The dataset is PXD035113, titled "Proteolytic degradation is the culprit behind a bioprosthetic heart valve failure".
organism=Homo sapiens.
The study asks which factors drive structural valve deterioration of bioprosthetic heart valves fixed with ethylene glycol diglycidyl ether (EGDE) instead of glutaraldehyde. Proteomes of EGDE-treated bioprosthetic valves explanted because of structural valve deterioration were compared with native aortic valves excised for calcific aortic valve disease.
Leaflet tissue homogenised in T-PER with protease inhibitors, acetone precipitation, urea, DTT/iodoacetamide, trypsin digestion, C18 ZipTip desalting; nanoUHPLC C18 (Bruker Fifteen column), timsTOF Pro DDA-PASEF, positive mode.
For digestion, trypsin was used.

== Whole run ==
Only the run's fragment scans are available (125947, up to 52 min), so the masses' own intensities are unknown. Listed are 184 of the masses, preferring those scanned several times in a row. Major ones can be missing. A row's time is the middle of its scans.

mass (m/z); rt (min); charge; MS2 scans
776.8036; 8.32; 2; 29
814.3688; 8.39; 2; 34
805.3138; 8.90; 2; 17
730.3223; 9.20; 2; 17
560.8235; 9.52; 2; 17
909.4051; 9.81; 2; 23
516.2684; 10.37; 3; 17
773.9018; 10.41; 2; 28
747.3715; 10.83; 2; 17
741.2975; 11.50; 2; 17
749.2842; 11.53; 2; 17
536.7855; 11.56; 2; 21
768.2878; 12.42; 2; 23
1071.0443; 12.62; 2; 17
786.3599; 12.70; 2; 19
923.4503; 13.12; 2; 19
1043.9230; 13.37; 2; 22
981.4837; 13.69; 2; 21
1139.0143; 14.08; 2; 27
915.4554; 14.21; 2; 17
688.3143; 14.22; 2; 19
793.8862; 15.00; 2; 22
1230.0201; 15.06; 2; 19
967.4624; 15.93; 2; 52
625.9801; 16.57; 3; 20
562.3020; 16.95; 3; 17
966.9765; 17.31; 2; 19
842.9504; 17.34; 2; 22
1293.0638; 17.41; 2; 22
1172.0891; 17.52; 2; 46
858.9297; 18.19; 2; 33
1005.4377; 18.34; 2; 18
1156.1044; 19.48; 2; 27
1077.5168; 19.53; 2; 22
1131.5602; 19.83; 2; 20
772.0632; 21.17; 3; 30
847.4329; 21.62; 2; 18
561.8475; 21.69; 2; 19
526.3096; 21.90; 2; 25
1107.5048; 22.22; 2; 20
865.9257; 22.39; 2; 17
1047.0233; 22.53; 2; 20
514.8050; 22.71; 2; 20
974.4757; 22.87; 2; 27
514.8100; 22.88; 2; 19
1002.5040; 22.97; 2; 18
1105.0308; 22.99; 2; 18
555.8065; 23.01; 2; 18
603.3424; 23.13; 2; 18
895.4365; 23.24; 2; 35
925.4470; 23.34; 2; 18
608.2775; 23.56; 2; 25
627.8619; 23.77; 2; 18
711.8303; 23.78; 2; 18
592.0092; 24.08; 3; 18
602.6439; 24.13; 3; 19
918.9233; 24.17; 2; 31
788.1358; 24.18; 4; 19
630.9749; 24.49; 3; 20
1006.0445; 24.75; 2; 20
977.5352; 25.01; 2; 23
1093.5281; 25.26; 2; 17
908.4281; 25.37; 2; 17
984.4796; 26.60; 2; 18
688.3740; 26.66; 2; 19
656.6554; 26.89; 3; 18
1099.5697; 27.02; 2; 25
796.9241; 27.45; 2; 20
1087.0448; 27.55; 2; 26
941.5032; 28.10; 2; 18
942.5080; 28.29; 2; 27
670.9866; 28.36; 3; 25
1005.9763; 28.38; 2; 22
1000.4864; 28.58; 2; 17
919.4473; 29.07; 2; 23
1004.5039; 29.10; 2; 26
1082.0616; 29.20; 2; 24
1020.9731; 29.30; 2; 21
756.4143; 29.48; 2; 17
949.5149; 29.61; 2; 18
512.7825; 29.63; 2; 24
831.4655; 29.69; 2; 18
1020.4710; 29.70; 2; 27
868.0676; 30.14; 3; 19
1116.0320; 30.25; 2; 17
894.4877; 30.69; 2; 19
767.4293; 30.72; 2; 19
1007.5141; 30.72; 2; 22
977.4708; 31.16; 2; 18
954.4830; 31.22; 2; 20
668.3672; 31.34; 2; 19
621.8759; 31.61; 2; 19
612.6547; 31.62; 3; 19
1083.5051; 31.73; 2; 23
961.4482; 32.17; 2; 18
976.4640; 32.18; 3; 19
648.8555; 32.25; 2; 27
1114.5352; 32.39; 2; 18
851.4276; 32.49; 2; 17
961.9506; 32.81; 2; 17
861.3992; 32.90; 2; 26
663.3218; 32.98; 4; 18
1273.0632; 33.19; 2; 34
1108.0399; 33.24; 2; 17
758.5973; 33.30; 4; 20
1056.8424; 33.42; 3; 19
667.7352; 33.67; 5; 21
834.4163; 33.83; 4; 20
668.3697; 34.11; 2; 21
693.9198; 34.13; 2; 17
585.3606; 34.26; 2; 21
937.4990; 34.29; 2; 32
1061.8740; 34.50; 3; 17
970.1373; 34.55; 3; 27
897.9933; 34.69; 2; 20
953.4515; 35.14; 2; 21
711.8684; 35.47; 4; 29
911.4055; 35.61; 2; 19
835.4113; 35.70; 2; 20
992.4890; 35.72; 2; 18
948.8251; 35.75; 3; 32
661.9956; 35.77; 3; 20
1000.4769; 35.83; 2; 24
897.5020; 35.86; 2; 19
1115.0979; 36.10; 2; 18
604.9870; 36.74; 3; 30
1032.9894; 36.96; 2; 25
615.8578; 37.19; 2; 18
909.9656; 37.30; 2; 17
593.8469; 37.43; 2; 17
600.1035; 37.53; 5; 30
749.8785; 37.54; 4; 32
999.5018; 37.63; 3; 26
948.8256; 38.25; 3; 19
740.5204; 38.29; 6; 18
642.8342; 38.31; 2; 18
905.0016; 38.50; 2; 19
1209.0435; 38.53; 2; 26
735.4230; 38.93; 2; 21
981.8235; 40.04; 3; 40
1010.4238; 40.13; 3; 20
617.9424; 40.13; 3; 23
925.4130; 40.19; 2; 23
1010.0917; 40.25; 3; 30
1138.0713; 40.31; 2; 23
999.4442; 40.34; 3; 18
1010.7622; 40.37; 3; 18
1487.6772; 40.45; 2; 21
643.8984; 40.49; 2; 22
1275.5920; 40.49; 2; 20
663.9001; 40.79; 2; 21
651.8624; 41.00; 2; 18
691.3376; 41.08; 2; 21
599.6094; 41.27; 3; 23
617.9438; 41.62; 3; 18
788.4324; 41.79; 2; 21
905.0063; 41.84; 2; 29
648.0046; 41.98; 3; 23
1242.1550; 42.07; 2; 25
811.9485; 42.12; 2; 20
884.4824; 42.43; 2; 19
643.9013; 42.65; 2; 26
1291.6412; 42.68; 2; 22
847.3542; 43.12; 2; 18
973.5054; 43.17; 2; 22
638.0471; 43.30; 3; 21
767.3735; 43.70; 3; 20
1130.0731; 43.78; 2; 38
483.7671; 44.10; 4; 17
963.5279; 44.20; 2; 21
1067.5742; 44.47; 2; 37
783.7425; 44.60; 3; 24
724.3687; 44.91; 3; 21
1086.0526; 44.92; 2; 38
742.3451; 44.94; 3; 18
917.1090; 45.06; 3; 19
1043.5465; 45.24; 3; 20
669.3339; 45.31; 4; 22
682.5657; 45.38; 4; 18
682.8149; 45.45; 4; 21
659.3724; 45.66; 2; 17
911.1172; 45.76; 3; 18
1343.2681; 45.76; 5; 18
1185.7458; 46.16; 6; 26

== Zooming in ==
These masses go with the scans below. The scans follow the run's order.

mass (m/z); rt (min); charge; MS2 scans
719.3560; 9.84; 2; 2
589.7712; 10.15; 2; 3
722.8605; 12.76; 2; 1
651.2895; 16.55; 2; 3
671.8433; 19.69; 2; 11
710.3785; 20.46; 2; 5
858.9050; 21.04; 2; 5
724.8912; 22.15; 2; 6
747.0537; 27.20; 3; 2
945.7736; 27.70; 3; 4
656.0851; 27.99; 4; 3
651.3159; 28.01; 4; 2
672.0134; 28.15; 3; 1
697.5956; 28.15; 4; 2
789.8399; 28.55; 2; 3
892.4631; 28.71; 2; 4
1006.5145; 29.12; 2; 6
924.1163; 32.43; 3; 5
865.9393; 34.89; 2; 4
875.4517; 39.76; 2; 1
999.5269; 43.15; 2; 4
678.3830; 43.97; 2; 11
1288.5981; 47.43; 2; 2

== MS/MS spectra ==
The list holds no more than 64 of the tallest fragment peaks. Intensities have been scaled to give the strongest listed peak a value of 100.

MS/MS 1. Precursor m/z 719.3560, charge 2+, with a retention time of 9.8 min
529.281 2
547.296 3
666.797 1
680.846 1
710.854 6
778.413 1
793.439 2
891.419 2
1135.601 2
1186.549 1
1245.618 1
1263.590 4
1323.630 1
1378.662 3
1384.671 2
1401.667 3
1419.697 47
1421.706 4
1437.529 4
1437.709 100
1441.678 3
First choice: FRETLEDTRDR, 60%
Fragment matches:
y4: 547.296
b7: 891.419
b10 +TRD: 1263.590
y4-H2O: 529.281
p-NH3++: 710.854
p: 1437.709

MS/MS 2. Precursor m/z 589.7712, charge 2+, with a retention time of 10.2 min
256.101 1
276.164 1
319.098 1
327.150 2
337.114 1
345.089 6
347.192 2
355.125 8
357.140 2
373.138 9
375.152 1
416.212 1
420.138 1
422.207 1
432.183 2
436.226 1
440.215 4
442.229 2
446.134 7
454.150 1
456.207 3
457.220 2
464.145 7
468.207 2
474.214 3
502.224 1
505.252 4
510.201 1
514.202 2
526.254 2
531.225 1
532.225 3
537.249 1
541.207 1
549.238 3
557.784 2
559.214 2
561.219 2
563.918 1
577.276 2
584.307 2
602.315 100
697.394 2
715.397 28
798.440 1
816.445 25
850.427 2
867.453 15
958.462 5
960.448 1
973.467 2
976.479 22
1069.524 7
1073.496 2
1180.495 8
First choice: DSC(cam)TLPASAEK, 99%
Fragment matches:
y3 +AEK: 347.192
y6 +PAS: 602.315
y7 +L: 715.397
y8 +T: 816.445
y9 +C(cam): 976.479
b4: 464.145
y4-H2O: 416.212
y6-H2O: 584.307
y7-H2O: 697.394
y8-H2O: 798.440
y9-H2O: 958.462
b3-H2O: 345.089
b4-H2O: 446.134
b5-H2O: 559.214
int PASAE: 456.207

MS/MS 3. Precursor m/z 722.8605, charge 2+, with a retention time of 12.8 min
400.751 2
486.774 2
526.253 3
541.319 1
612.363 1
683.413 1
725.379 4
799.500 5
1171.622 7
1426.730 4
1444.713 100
First choice: ASDAEGDVAALNRR, 60%
Fragment matches:
y7: 799.500
y11: 1171.622
y4-NH3: 541.319
y5-NH3: 612.363
p: 1444.713

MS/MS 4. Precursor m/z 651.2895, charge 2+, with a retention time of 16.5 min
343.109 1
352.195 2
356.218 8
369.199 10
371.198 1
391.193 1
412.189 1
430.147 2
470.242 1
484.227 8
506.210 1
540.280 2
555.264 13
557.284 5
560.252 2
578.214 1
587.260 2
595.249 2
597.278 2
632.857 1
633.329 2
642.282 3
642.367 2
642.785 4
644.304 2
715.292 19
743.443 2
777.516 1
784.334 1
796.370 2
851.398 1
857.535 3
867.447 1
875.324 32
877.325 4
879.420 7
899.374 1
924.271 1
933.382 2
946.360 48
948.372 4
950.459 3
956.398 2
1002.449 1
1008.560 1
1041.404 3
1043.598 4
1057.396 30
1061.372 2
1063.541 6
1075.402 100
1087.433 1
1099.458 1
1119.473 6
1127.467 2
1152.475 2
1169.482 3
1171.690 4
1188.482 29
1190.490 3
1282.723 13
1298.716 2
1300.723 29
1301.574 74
First choice: LLEAC(cam)C(cam)ADGHR, 99%
Fragment matches:
y3 +GHR: 369.199
y4 +D: 484.227
y5 +A: 555.264
y6 +C(cam): 715.292
y7 +C(cam): 875.324
y8 +A: 946.360
y9 +E: 1075.402
y10 +L: 1188.482
b3 +LLE: 356.218
b8: 933.382
b10 +GH: 1127.467
y9-H2O: 1057.396
a10: 1099.458
p-H2O++: 642.282
p: 1301.574
p-H2O++ isotope: 642.785

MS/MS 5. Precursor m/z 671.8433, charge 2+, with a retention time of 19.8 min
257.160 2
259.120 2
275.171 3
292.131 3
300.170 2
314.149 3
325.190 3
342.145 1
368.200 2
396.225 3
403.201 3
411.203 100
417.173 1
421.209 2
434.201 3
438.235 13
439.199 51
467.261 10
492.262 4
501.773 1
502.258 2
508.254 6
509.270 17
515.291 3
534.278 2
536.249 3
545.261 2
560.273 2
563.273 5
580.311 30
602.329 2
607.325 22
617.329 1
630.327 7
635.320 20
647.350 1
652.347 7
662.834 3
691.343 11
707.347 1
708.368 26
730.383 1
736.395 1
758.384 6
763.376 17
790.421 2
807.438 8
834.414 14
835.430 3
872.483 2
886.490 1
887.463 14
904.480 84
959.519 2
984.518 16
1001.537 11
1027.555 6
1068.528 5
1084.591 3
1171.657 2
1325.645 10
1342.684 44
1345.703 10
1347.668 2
First choice: not identified

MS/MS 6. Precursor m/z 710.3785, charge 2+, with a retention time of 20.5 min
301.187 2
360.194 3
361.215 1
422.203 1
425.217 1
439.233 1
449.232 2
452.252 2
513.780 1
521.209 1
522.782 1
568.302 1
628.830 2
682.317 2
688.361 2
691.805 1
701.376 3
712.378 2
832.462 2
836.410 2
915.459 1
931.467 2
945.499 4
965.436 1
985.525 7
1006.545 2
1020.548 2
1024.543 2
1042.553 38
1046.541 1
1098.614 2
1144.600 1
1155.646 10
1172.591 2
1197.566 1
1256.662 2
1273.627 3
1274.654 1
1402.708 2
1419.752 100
First choice: YTLPPSRDELTK, 99%
Fragment matches:
y8: 945.499
y9 +P: 1042.553
y10 +L: 1155.646
y11 +T: 1256.662
b10: 1172.591
b11 +T: 1273.627
y9-H2O: 1024.543
b3-H2O: 360.194
a10: 1144.600
p-H2O++: 701.376
p: 1419.752
int PPSRDE: 682.317

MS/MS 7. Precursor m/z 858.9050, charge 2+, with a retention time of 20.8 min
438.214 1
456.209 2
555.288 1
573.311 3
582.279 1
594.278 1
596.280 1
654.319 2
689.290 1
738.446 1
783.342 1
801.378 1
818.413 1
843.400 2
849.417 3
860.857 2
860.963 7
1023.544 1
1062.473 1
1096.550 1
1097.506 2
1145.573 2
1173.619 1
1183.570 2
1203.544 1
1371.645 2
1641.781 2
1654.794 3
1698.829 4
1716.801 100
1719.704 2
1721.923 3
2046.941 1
First choice: (cam)-KC(cam)STSSLLEAC(cam)TFR, 20%; alternatively K(cam)C(cam)STSSLLEAC(cam)TFR, 20%
Fragment matches for the leading candidate:
y6: 783.342
y9 +SLL: 1096.550
y10 +S: 1183.570
y12 +ST: 1371.645
p: 1716.801

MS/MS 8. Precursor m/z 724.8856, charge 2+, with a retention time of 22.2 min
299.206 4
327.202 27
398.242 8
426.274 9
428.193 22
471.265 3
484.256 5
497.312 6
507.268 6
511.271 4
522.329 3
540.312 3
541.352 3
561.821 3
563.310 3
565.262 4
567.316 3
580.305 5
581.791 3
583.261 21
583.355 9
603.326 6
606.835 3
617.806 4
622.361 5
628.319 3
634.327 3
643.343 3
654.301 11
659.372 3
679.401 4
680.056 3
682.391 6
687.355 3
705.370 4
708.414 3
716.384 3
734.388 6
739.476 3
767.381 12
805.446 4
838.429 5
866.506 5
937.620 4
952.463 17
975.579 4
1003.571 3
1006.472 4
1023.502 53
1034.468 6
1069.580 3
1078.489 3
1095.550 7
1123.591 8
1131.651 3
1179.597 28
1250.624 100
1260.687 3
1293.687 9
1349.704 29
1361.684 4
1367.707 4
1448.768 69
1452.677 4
First choice: unassigned

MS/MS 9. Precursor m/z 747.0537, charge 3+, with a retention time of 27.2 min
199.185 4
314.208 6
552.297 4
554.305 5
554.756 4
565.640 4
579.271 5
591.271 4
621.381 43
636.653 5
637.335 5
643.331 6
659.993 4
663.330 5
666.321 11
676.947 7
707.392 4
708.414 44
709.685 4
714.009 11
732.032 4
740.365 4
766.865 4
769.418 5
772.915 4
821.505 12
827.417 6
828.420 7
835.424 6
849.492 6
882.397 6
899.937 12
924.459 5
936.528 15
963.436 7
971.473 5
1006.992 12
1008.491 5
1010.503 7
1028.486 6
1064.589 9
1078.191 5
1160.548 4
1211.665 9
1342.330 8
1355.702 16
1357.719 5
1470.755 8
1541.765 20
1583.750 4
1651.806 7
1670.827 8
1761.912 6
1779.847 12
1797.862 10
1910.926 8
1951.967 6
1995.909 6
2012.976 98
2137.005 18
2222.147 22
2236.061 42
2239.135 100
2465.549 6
First choice: LLSQQQADGSFQDLSPVIHR, 99%
Fragment matches:
y5: 621.381
y6 +S: 708.414
y7 +L: 821.505
y8 +D: 936.528
y9 +Q: 1064.589
y10 +F: 1211.665
y12 +GS: 1355.702
y13 +D: 1470.755
y14 +A: 1541.765
y15++ +Q: 835.424
y16 +Q: 1797.862
y18 +SQ: 2012.976
y18++: 1006.992
b3 +LLS: 314.208
b7: 769.418
b10 +DGS: 1028.486
y15-H2O: 1651.806
y16-H2O: 1779.847
b9-NH3: 924.459
b10-H2O: 1010.503
b18-NH3: 1910.926
p: 2239.135

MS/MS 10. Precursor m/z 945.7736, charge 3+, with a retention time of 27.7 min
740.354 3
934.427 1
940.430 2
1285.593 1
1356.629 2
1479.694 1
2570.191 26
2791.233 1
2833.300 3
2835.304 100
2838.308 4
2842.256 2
First choice: HQPQEFPTYVEPTNDEIC(cam)EAFRK, 60%
Fragment matches:
y12: 1479.694
y12++: 740.354
y21: 2570.191
y21++: 1285.593
b11: 1356.629
p: 2835.304

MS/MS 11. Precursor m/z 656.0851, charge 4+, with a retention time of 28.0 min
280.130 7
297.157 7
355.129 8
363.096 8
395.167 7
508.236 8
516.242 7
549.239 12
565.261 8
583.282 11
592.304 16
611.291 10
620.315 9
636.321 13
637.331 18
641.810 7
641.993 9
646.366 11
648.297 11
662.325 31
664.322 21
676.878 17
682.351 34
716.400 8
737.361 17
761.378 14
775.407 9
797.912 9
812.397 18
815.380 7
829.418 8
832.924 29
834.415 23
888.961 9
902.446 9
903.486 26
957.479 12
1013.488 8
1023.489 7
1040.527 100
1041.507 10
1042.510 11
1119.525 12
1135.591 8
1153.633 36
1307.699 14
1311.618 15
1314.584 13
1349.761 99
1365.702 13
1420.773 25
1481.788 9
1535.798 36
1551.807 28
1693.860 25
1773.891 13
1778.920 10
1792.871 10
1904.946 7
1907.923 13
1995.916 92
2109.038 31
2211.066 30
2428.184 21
First choice: (cam)-QKPDGVFQEDAPVIHQEMIGGLR, 45%; alternatively QK(cam)PDGVFQEDAPVIHQEMIGGLR, 25%
Fragment matches for the leading candidate:
y6: 646.366
y7 +E: 775.407
y9 +HQ: 1040.527
y13: 1420.773
y14 +D: 1535.798
y15++ +E: 832.924
y20: 2211.066
b5: 583.282
b6 +V: 682.351
b7 +F: 829.418
b8 +Q: 957.479
y9-NH3: 1023.489
y10-H2O: 1135.591
b2-NH3: 297.157
b7-NH3: 812.397
int HQE: 395.167
int PDGVF: 516.242

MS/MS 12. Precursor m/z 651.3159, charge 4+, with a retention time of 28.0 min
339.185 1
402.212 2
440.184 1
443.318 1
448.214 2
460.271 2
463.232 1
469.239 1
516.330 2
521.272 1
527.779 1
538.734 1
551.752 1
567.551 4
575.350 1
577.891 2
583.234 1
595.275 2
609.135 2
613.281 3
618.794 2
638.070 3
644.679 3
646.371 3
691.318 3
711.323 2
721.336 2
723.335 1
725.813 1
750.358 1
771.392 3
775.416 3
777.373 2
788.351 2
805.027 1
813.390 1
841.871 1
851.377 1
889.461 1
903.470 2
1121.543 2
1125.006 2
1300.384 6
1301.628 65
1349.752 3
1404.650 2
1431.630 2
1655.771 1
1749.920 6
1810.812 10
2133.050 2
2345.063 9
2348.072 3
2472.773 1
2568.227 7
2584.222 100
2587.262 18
First choice: QKPDGVFQEDAPVIHQEMIGGLR with a calcium ion in place of two protons (+37.947 Da) (unlocalised), 40%
Fragment matches:
y6: 646.371
y7 +E: 775.416
y8 +Q: 903.470
y12: 1349.752
y20++: 1125.006
y20+++: 750.358
b4: 469.239
b10-NH3++: 583.234
b13-H2O: 1431.630
b15-NH3++: 841.871
b16-NH3: 1810.812
p++: 1301.628

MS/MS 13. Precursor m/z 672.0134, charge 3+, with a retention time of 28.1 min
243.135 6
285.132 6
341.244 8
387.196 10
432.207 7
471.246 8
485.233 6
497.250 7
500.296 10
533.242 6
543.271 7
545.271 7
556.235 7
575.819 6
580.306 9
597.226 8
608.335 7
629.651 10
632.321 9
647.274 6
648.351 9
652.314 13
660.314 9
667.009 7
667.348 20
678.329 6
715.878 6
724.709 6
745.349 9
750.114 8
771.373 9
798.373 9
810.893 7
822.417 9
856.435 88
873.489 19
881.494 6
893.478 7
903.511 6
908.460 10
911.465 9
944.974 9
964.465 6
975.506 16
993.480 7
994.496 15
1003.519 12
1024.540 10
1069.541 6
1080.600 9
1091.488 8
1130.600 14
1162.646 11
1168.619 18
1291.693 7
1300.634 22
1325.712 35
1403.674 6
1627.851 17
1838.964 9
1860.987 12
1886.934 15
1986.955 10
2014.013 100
First choice: KPVAFSDYIHPVC(cam)LPDR, 90%
Fragment matches:
y3 +PDR: 387.196
y5 +C(cam)L: 660.314
y7 +PV: 856.435
y8 +H: 993.480
y8++: 497.250
b8: 908.460
b14: 1627.851
y9-NH3++: 545.271
b9-H2O: 1003.519
b16-H2O++: 911.465
p: 2014.013

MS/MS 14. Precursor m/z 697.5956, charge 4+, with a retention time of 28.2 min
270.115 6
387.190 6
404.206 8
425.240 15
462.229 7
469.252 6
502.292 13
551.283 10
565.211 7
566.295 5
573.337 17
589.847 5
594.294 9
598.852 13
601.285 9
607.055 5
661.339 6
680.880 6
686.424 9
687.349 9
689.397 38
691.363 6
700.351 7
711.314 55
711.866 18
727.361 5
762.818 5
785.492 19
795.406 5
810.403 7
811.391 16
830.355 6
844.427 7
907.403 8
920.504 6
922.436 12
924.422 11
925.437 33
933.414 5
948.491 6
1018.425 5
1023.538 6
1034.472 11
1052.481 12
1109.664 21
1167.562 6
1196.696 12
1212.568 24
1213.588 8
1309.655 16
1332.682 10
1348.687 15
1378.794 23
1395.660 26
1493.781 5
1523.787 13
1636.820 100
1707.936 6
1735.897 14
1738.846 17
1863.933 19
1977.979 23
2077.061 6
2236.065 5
First choice: C(cam)KPVNTFVHEPLVDVQNVC(cam)FQEK, 99%
Fragment matches:
y3 +QEK: 404.206
y4 +F: 551.283
y5 +C(cam): 711.314
y7 +NV: 924.422
y8 +Q: 1052.481
b6: 700.351
b10: 1212.568
b11 +P: 1309.655
b12++ +L: 711.866
b14 +VD: 1636.820
b15 +V: 1735.897
b16 +Q: 1863.933
b17 +N: 1977.979
b18 +V: 2077.061
y3-NH3: 387.190
y7-NH3: 907.403
y8-H2O: 1034.472
b14-NH3++: 810.403
int PLVD: 425.240
int C(cam)FQE: 565.211
Looks chimeric with: QASPNIVIALAGNK, 2+, precursor 698.40. Ions: y6 573.337, y7 686.424, y8 785.492, y11 1109.664, y12 1196.696

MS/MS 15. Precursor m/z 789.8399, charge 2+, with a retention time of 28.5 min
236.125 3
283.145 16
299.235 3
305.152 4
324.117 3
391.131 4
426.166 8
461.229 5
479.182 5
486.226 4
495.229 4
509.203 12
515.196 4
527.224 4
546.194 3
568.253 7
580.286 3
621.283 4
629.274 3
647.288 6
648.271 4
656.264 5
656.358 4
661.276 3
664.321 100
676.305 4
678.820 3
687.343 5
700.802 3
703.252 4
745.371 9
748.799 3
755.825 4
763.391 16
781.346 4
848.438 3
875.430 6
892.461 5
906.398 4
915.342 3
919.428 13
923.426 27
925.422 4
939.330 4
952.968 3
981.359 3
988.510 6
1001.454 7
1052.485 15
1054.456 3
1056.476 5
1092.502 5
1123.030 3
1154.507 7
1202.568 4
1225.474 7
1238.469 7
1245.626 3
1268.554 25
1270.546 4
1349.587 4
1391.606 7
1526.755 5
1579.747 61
First choice: YFDTEC(cam)VPMNFR, 99%
Fragment matches:
y5: 664.321
y6 +V: 763.391
y7 +C(cam): 923.426
y8 +E: 1052.485
y10 +DT: 1268.554
b3 +YFD: 426.166
b4 +T: 527.224
b5 +E: 656.264
b7 +C(cam)V: 915.342
y5-NH3: 647.288
y7-NH3: 906.398
y9-H2O++: 568.253
b4-H2O: 509.203
a2: 283.145
int TEC(cam): 391.131

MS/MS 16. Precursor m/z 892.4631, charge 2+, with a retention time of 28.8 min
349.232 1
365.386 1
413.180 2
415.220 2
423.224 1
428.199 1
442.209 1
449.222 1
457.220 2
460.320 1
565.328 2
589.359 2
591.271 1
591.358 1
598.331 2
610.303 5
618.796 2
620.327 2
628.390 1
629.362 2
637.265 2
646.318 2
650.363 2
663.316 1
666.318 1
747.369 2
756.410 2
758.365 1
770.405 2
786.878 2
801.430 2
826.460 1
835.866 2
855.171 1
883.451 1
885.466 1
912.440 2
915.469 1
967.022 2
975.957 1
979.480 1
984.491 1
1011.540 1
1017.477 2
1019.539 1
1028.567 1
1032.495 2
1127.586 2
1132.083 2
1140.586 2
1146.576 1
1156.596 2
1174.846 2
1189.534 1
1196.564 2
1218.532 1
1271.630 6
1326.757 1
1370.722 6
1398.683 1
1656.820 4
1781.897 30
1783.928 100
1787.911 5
First choice: VSLDVNHFAPDELTVK, 90%
Fragment matches:
y4: 460.320
y5 +E: 589.359
y7 +PD: 801.430
y9 +FA: 1019.539
y10 +H: 1156.596
b4: 415.220
b8: 912.440
b7-H2O: 747.369
p-H2O++: 883.451
p: 1783.928

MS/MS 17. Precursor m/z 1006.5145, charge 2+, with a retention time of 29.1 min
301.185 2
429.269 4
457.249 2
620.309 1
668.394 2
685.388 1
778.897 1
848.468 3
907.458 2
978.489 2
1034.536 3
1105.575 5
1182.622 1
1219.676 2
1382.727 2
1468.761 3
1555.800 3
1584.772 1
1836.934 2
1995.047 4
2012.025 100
First choice: ASQGISSYLAWYQQKPGK, 90%
Fragment matches:
y3 +PGK: 301.185
y6 +QQK: 685.388
y7 +Y: 848.468
y8 +W: 1034.536
y9 +A: 1105.575
y12 +SYL: 1468.761
y13 +S: 1555.800
b5: 457.249
b9: 907.458
b10 +A: 978.489
y16-NH3: 1836.934
p: 2012.025

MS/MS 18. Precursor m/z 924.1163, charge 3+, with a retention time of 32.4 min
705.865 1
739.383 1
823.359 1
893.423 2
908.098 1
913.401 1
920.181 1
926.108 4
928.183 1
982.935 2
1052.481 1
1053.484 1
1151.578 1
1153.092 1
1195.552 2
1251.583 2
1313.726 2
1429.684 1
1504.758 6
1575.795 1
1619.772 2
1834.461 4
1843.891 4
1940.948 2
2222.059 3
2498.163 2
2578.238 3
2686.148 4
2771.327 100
First choice: C(cam)KPVN(-nh3)TFVHEPLVDVQNVC(cam)FQEK, 35%
Fragment matches:
y8: 1052.481
y16: 1940.948
b10: 1195.552
b13 +PLV: 1504.758
b14 +D: 1619.772
y8 isotope: 1053.484

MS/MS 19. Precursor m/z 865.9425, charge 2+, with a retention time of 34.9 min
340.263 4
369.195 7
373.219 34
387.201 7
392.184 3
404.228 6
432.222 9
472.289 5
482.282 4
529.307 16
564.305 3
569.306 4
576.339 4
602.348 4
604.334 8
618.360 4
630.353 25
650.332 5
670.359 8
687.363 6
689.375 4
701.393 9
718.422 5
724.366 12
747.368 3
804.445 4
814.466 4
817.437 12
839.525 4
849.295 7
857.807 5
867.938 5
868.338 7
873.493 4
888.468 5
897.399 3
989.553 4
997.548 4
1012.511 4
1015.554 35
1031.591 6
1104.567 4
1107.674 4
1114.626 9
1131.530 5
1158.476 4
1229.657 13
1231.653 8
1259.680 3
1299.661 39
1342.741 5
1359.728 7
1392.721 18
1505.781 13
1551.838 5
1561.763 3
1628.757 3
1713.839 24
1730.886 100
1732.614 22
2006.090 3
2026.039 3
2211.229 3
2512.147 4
First choice: LGNFPWQAFTSIHGR, 99%
Fragment matches:
y3 +HGR: 369.195
y4 +I: 482.282
y5 +S: 569.306
y6 +T: 670.359
y7 +F: 817.437
y8 +A: 888.468
y11 +PWQ: 1299.661
y11++: 650.332
b4: 432.222
a4: 404.228

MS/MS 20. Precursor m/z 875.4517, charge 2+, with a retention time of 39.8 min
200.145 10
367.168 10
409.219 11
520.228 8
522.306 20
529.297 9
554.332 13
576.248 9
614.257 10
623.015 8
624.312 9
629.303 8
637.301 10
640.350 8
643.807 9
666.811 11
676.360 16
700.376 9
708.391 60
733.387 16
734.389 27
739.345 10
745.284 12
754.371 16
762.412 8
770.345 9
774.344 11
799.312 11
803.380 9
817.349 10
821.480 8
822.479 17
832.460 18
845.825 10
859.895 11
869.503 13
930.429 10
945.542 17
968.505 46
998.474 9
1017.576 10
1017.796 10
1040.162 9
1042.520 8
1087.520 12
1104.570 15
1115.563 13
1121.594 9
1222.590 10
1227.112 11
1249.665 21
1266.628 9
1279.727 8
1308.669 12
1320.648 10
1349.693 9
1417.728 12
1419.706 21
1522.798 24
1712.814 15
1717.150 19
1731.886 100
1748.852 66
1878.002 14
First choice: (cam)-GLGTDEDAIISVLAYR, 35%
Fragment matches:
y3 +AYR: 409.219
y4 +L: 522.306
y6 +SV: 708.391
y7 +I: 821.480
y11: 1249.665
y13++ +TD: 733.387
y14 +G: 1522.798
b10: 1042.520

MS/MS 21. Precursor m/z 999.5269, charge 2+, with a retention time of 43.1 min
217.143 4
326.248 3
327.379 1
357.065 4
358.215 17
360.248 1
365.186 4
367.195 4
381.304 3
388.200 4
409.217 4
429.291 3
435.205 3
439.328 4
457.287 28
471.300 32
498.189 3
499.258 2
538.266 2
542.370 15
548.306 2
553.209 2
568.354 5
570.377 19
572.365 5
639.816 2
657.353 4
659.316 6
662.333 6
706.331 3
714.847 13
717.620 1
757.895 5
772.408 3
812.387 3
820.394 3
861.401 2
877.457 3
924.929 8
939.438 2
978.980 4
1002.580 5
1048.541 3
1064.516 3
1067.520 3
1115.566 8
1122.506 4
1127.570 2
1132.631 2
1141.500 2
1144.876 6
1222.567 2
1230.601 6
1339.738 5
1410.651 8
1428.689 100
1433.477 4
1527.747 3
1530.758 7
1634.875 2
First choice: LMIIVPTDTQNIFFMSK, 99%
Fragment matches:
y3 +MSK: 365.186
y5 +FF: 659.316
y6 +I: 772.408
y9 +TQN: 1115.566
y10 +D: 1230.601
y12 +PT: 1428.689
y12++: 714.847
y13 +V: 1527.747
y15++ +II: 877.457
b3 +LMI: 358.215
b4 +I: 471.300
b5 +V: 570.377
b12: 1339.738
y12-H2O: 1410.651
y12-NH3++: 706.331
int MIIV: 457.287

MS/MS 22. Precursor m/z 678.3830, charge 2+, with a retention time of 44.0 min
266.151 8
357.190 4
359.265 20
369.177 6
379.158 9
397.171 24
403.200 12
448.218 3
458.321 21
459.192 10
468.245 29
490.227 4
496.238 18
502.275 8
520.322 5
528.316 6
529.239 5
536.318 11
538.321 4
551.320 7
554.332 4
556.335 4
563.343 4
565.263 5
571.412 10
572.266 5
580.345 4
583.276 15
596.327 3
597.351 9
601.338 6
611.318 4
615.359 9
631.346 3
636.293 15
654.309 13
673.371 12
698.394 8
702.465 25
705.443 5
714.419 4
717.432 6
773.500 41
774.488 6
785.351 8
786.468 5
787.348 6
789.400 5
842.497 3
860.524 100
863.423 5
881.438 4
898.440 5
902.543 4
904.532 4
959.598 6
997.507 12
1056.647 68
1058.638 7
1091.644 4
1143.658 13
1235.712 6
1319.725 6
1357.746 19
First choice: (pyro)-QTSPVSAMLVLVK, 99%
Fragment matches:
y3 +LVK: 359.265
y5 +LV: 571.412
y6 +M: 702.465
y7 +A: 773.500
y8 +S: 860.524
y9 +V: 959.598
y10 +P: 1056.647
y11 +S: 1143.658
b4: 397.171
b5 +V: 496.238
b6 +S: 583.276
b7 +A: 654.309
b8 +M: 785.351
b9 +L: 898.440
b10 +V: 997.507
y10-NH3++: 520.322
y11-H2O++: 563.343
b4-H2O: 379.158
b6-H2O: 565.263
b7-H2O: 636.293
a4: 369.177
a5: 468.245
int SAML: 403.200

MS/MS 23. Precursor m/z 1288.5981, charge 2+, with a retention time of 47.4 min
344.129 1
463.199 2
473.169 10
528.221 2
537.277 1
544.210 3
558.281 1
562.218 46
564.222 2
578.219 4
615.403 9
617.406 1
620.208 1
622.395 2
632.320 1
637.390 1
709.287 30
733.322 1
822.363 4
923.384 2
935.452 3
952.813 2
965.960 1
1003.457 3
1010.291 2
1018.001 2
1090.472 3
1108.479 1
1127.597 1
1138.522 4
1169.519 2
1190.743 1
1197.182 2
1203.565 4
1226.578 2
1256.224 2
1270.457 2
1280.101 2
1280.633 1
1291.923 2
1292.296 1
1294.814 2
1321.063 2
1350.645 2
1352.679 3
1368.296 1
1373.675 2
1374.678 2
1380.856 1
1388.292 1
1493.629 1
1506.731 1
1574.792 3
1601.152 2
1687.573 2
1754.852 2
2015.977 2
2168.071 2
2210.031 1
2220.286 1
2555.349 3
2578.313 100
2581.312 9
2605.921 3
First choice: NSLLGM(ox)EGANSIFSGFLLFPDMEA, 90%
Fragment matches:
y5: 562.218
y6 +F: 709.287
y7 +L: 822.363
y8 +L: 935.452
y11 +SGF: 1226.578
b10: 1003.457
b11 +S: 1090.472
b12 +I: 1203.565
b13 +F: 1350.645
b17: 1754.852
y5-H2O: 544.210
b14-CH4SO: 1373.675
b21-NH3: 2210.031
p-NH3++: 1280.101
int PDM: 344.129
int PDME: 473.169
b14-CH4SO isotope: 1374.678

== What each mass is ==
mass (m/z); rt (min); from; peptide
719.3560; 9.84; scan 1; FRETLEDTRDR (uncertain)
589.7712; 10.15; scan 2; DSC(cam)TLPASAEK
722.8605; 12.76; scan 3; ASDAEGDVAALNRR (uncertain)
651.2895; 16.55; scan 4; LLEAC(cam)C(cam)ADGHR
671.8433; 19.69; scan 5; not assigned
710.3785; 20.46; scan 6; YTLPPSRDELTK
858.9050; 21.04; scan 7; (cam)-KC(cam)STSSLLEAC(cam)TFR (only a guess)
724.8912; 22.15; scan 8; not assigned
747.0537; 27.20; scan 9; LLSQQQADGSFQDLSPVIHR
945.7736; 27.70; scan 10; HQPQEFPTYVEPTNDEIC(cam)EAFRK (uncertain)
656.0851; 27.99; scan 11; (cam)-QKPDGVFQEDAPVIHQEMIGGLR (only a guess)
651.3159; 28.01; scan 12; QKPDGVFQEDAPVIHQEMIGGLR + a calcium ion in place of two protons (+37.947 Da) (site open) (only a guess)
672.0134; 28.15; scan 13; KPVAFSDYIHPVC(cam)LPDR
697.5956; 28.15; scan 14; C(cam)KPVNTFVHEPLVDVQNVC(cam)FQEK
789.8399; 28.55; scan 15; YFDTEC(cam)VPMNFR
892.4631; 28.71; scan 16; VSLDVNHFAPDELTVK
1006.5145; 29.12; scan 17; ASQGISSYLAWYQQKPGK
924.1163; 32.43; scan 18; C(cam)KPVN(-nh3)TFVHEPLVDVQNVC(cam)FQEK (only a guess)
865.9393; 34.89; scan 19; LGNFPWQAFTSIHGR
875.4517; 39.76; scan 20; (cam)-GLGTDEDAIISVLAYR (only a guess)
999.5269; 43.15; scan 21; LMIIVPTDTQNIFFMSK
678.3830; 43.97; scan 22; (pyro)-QTSPVSAMLVLVK
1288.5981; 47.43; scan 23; NSLLGM(ox)EGANSIFSGFLLFPDMEA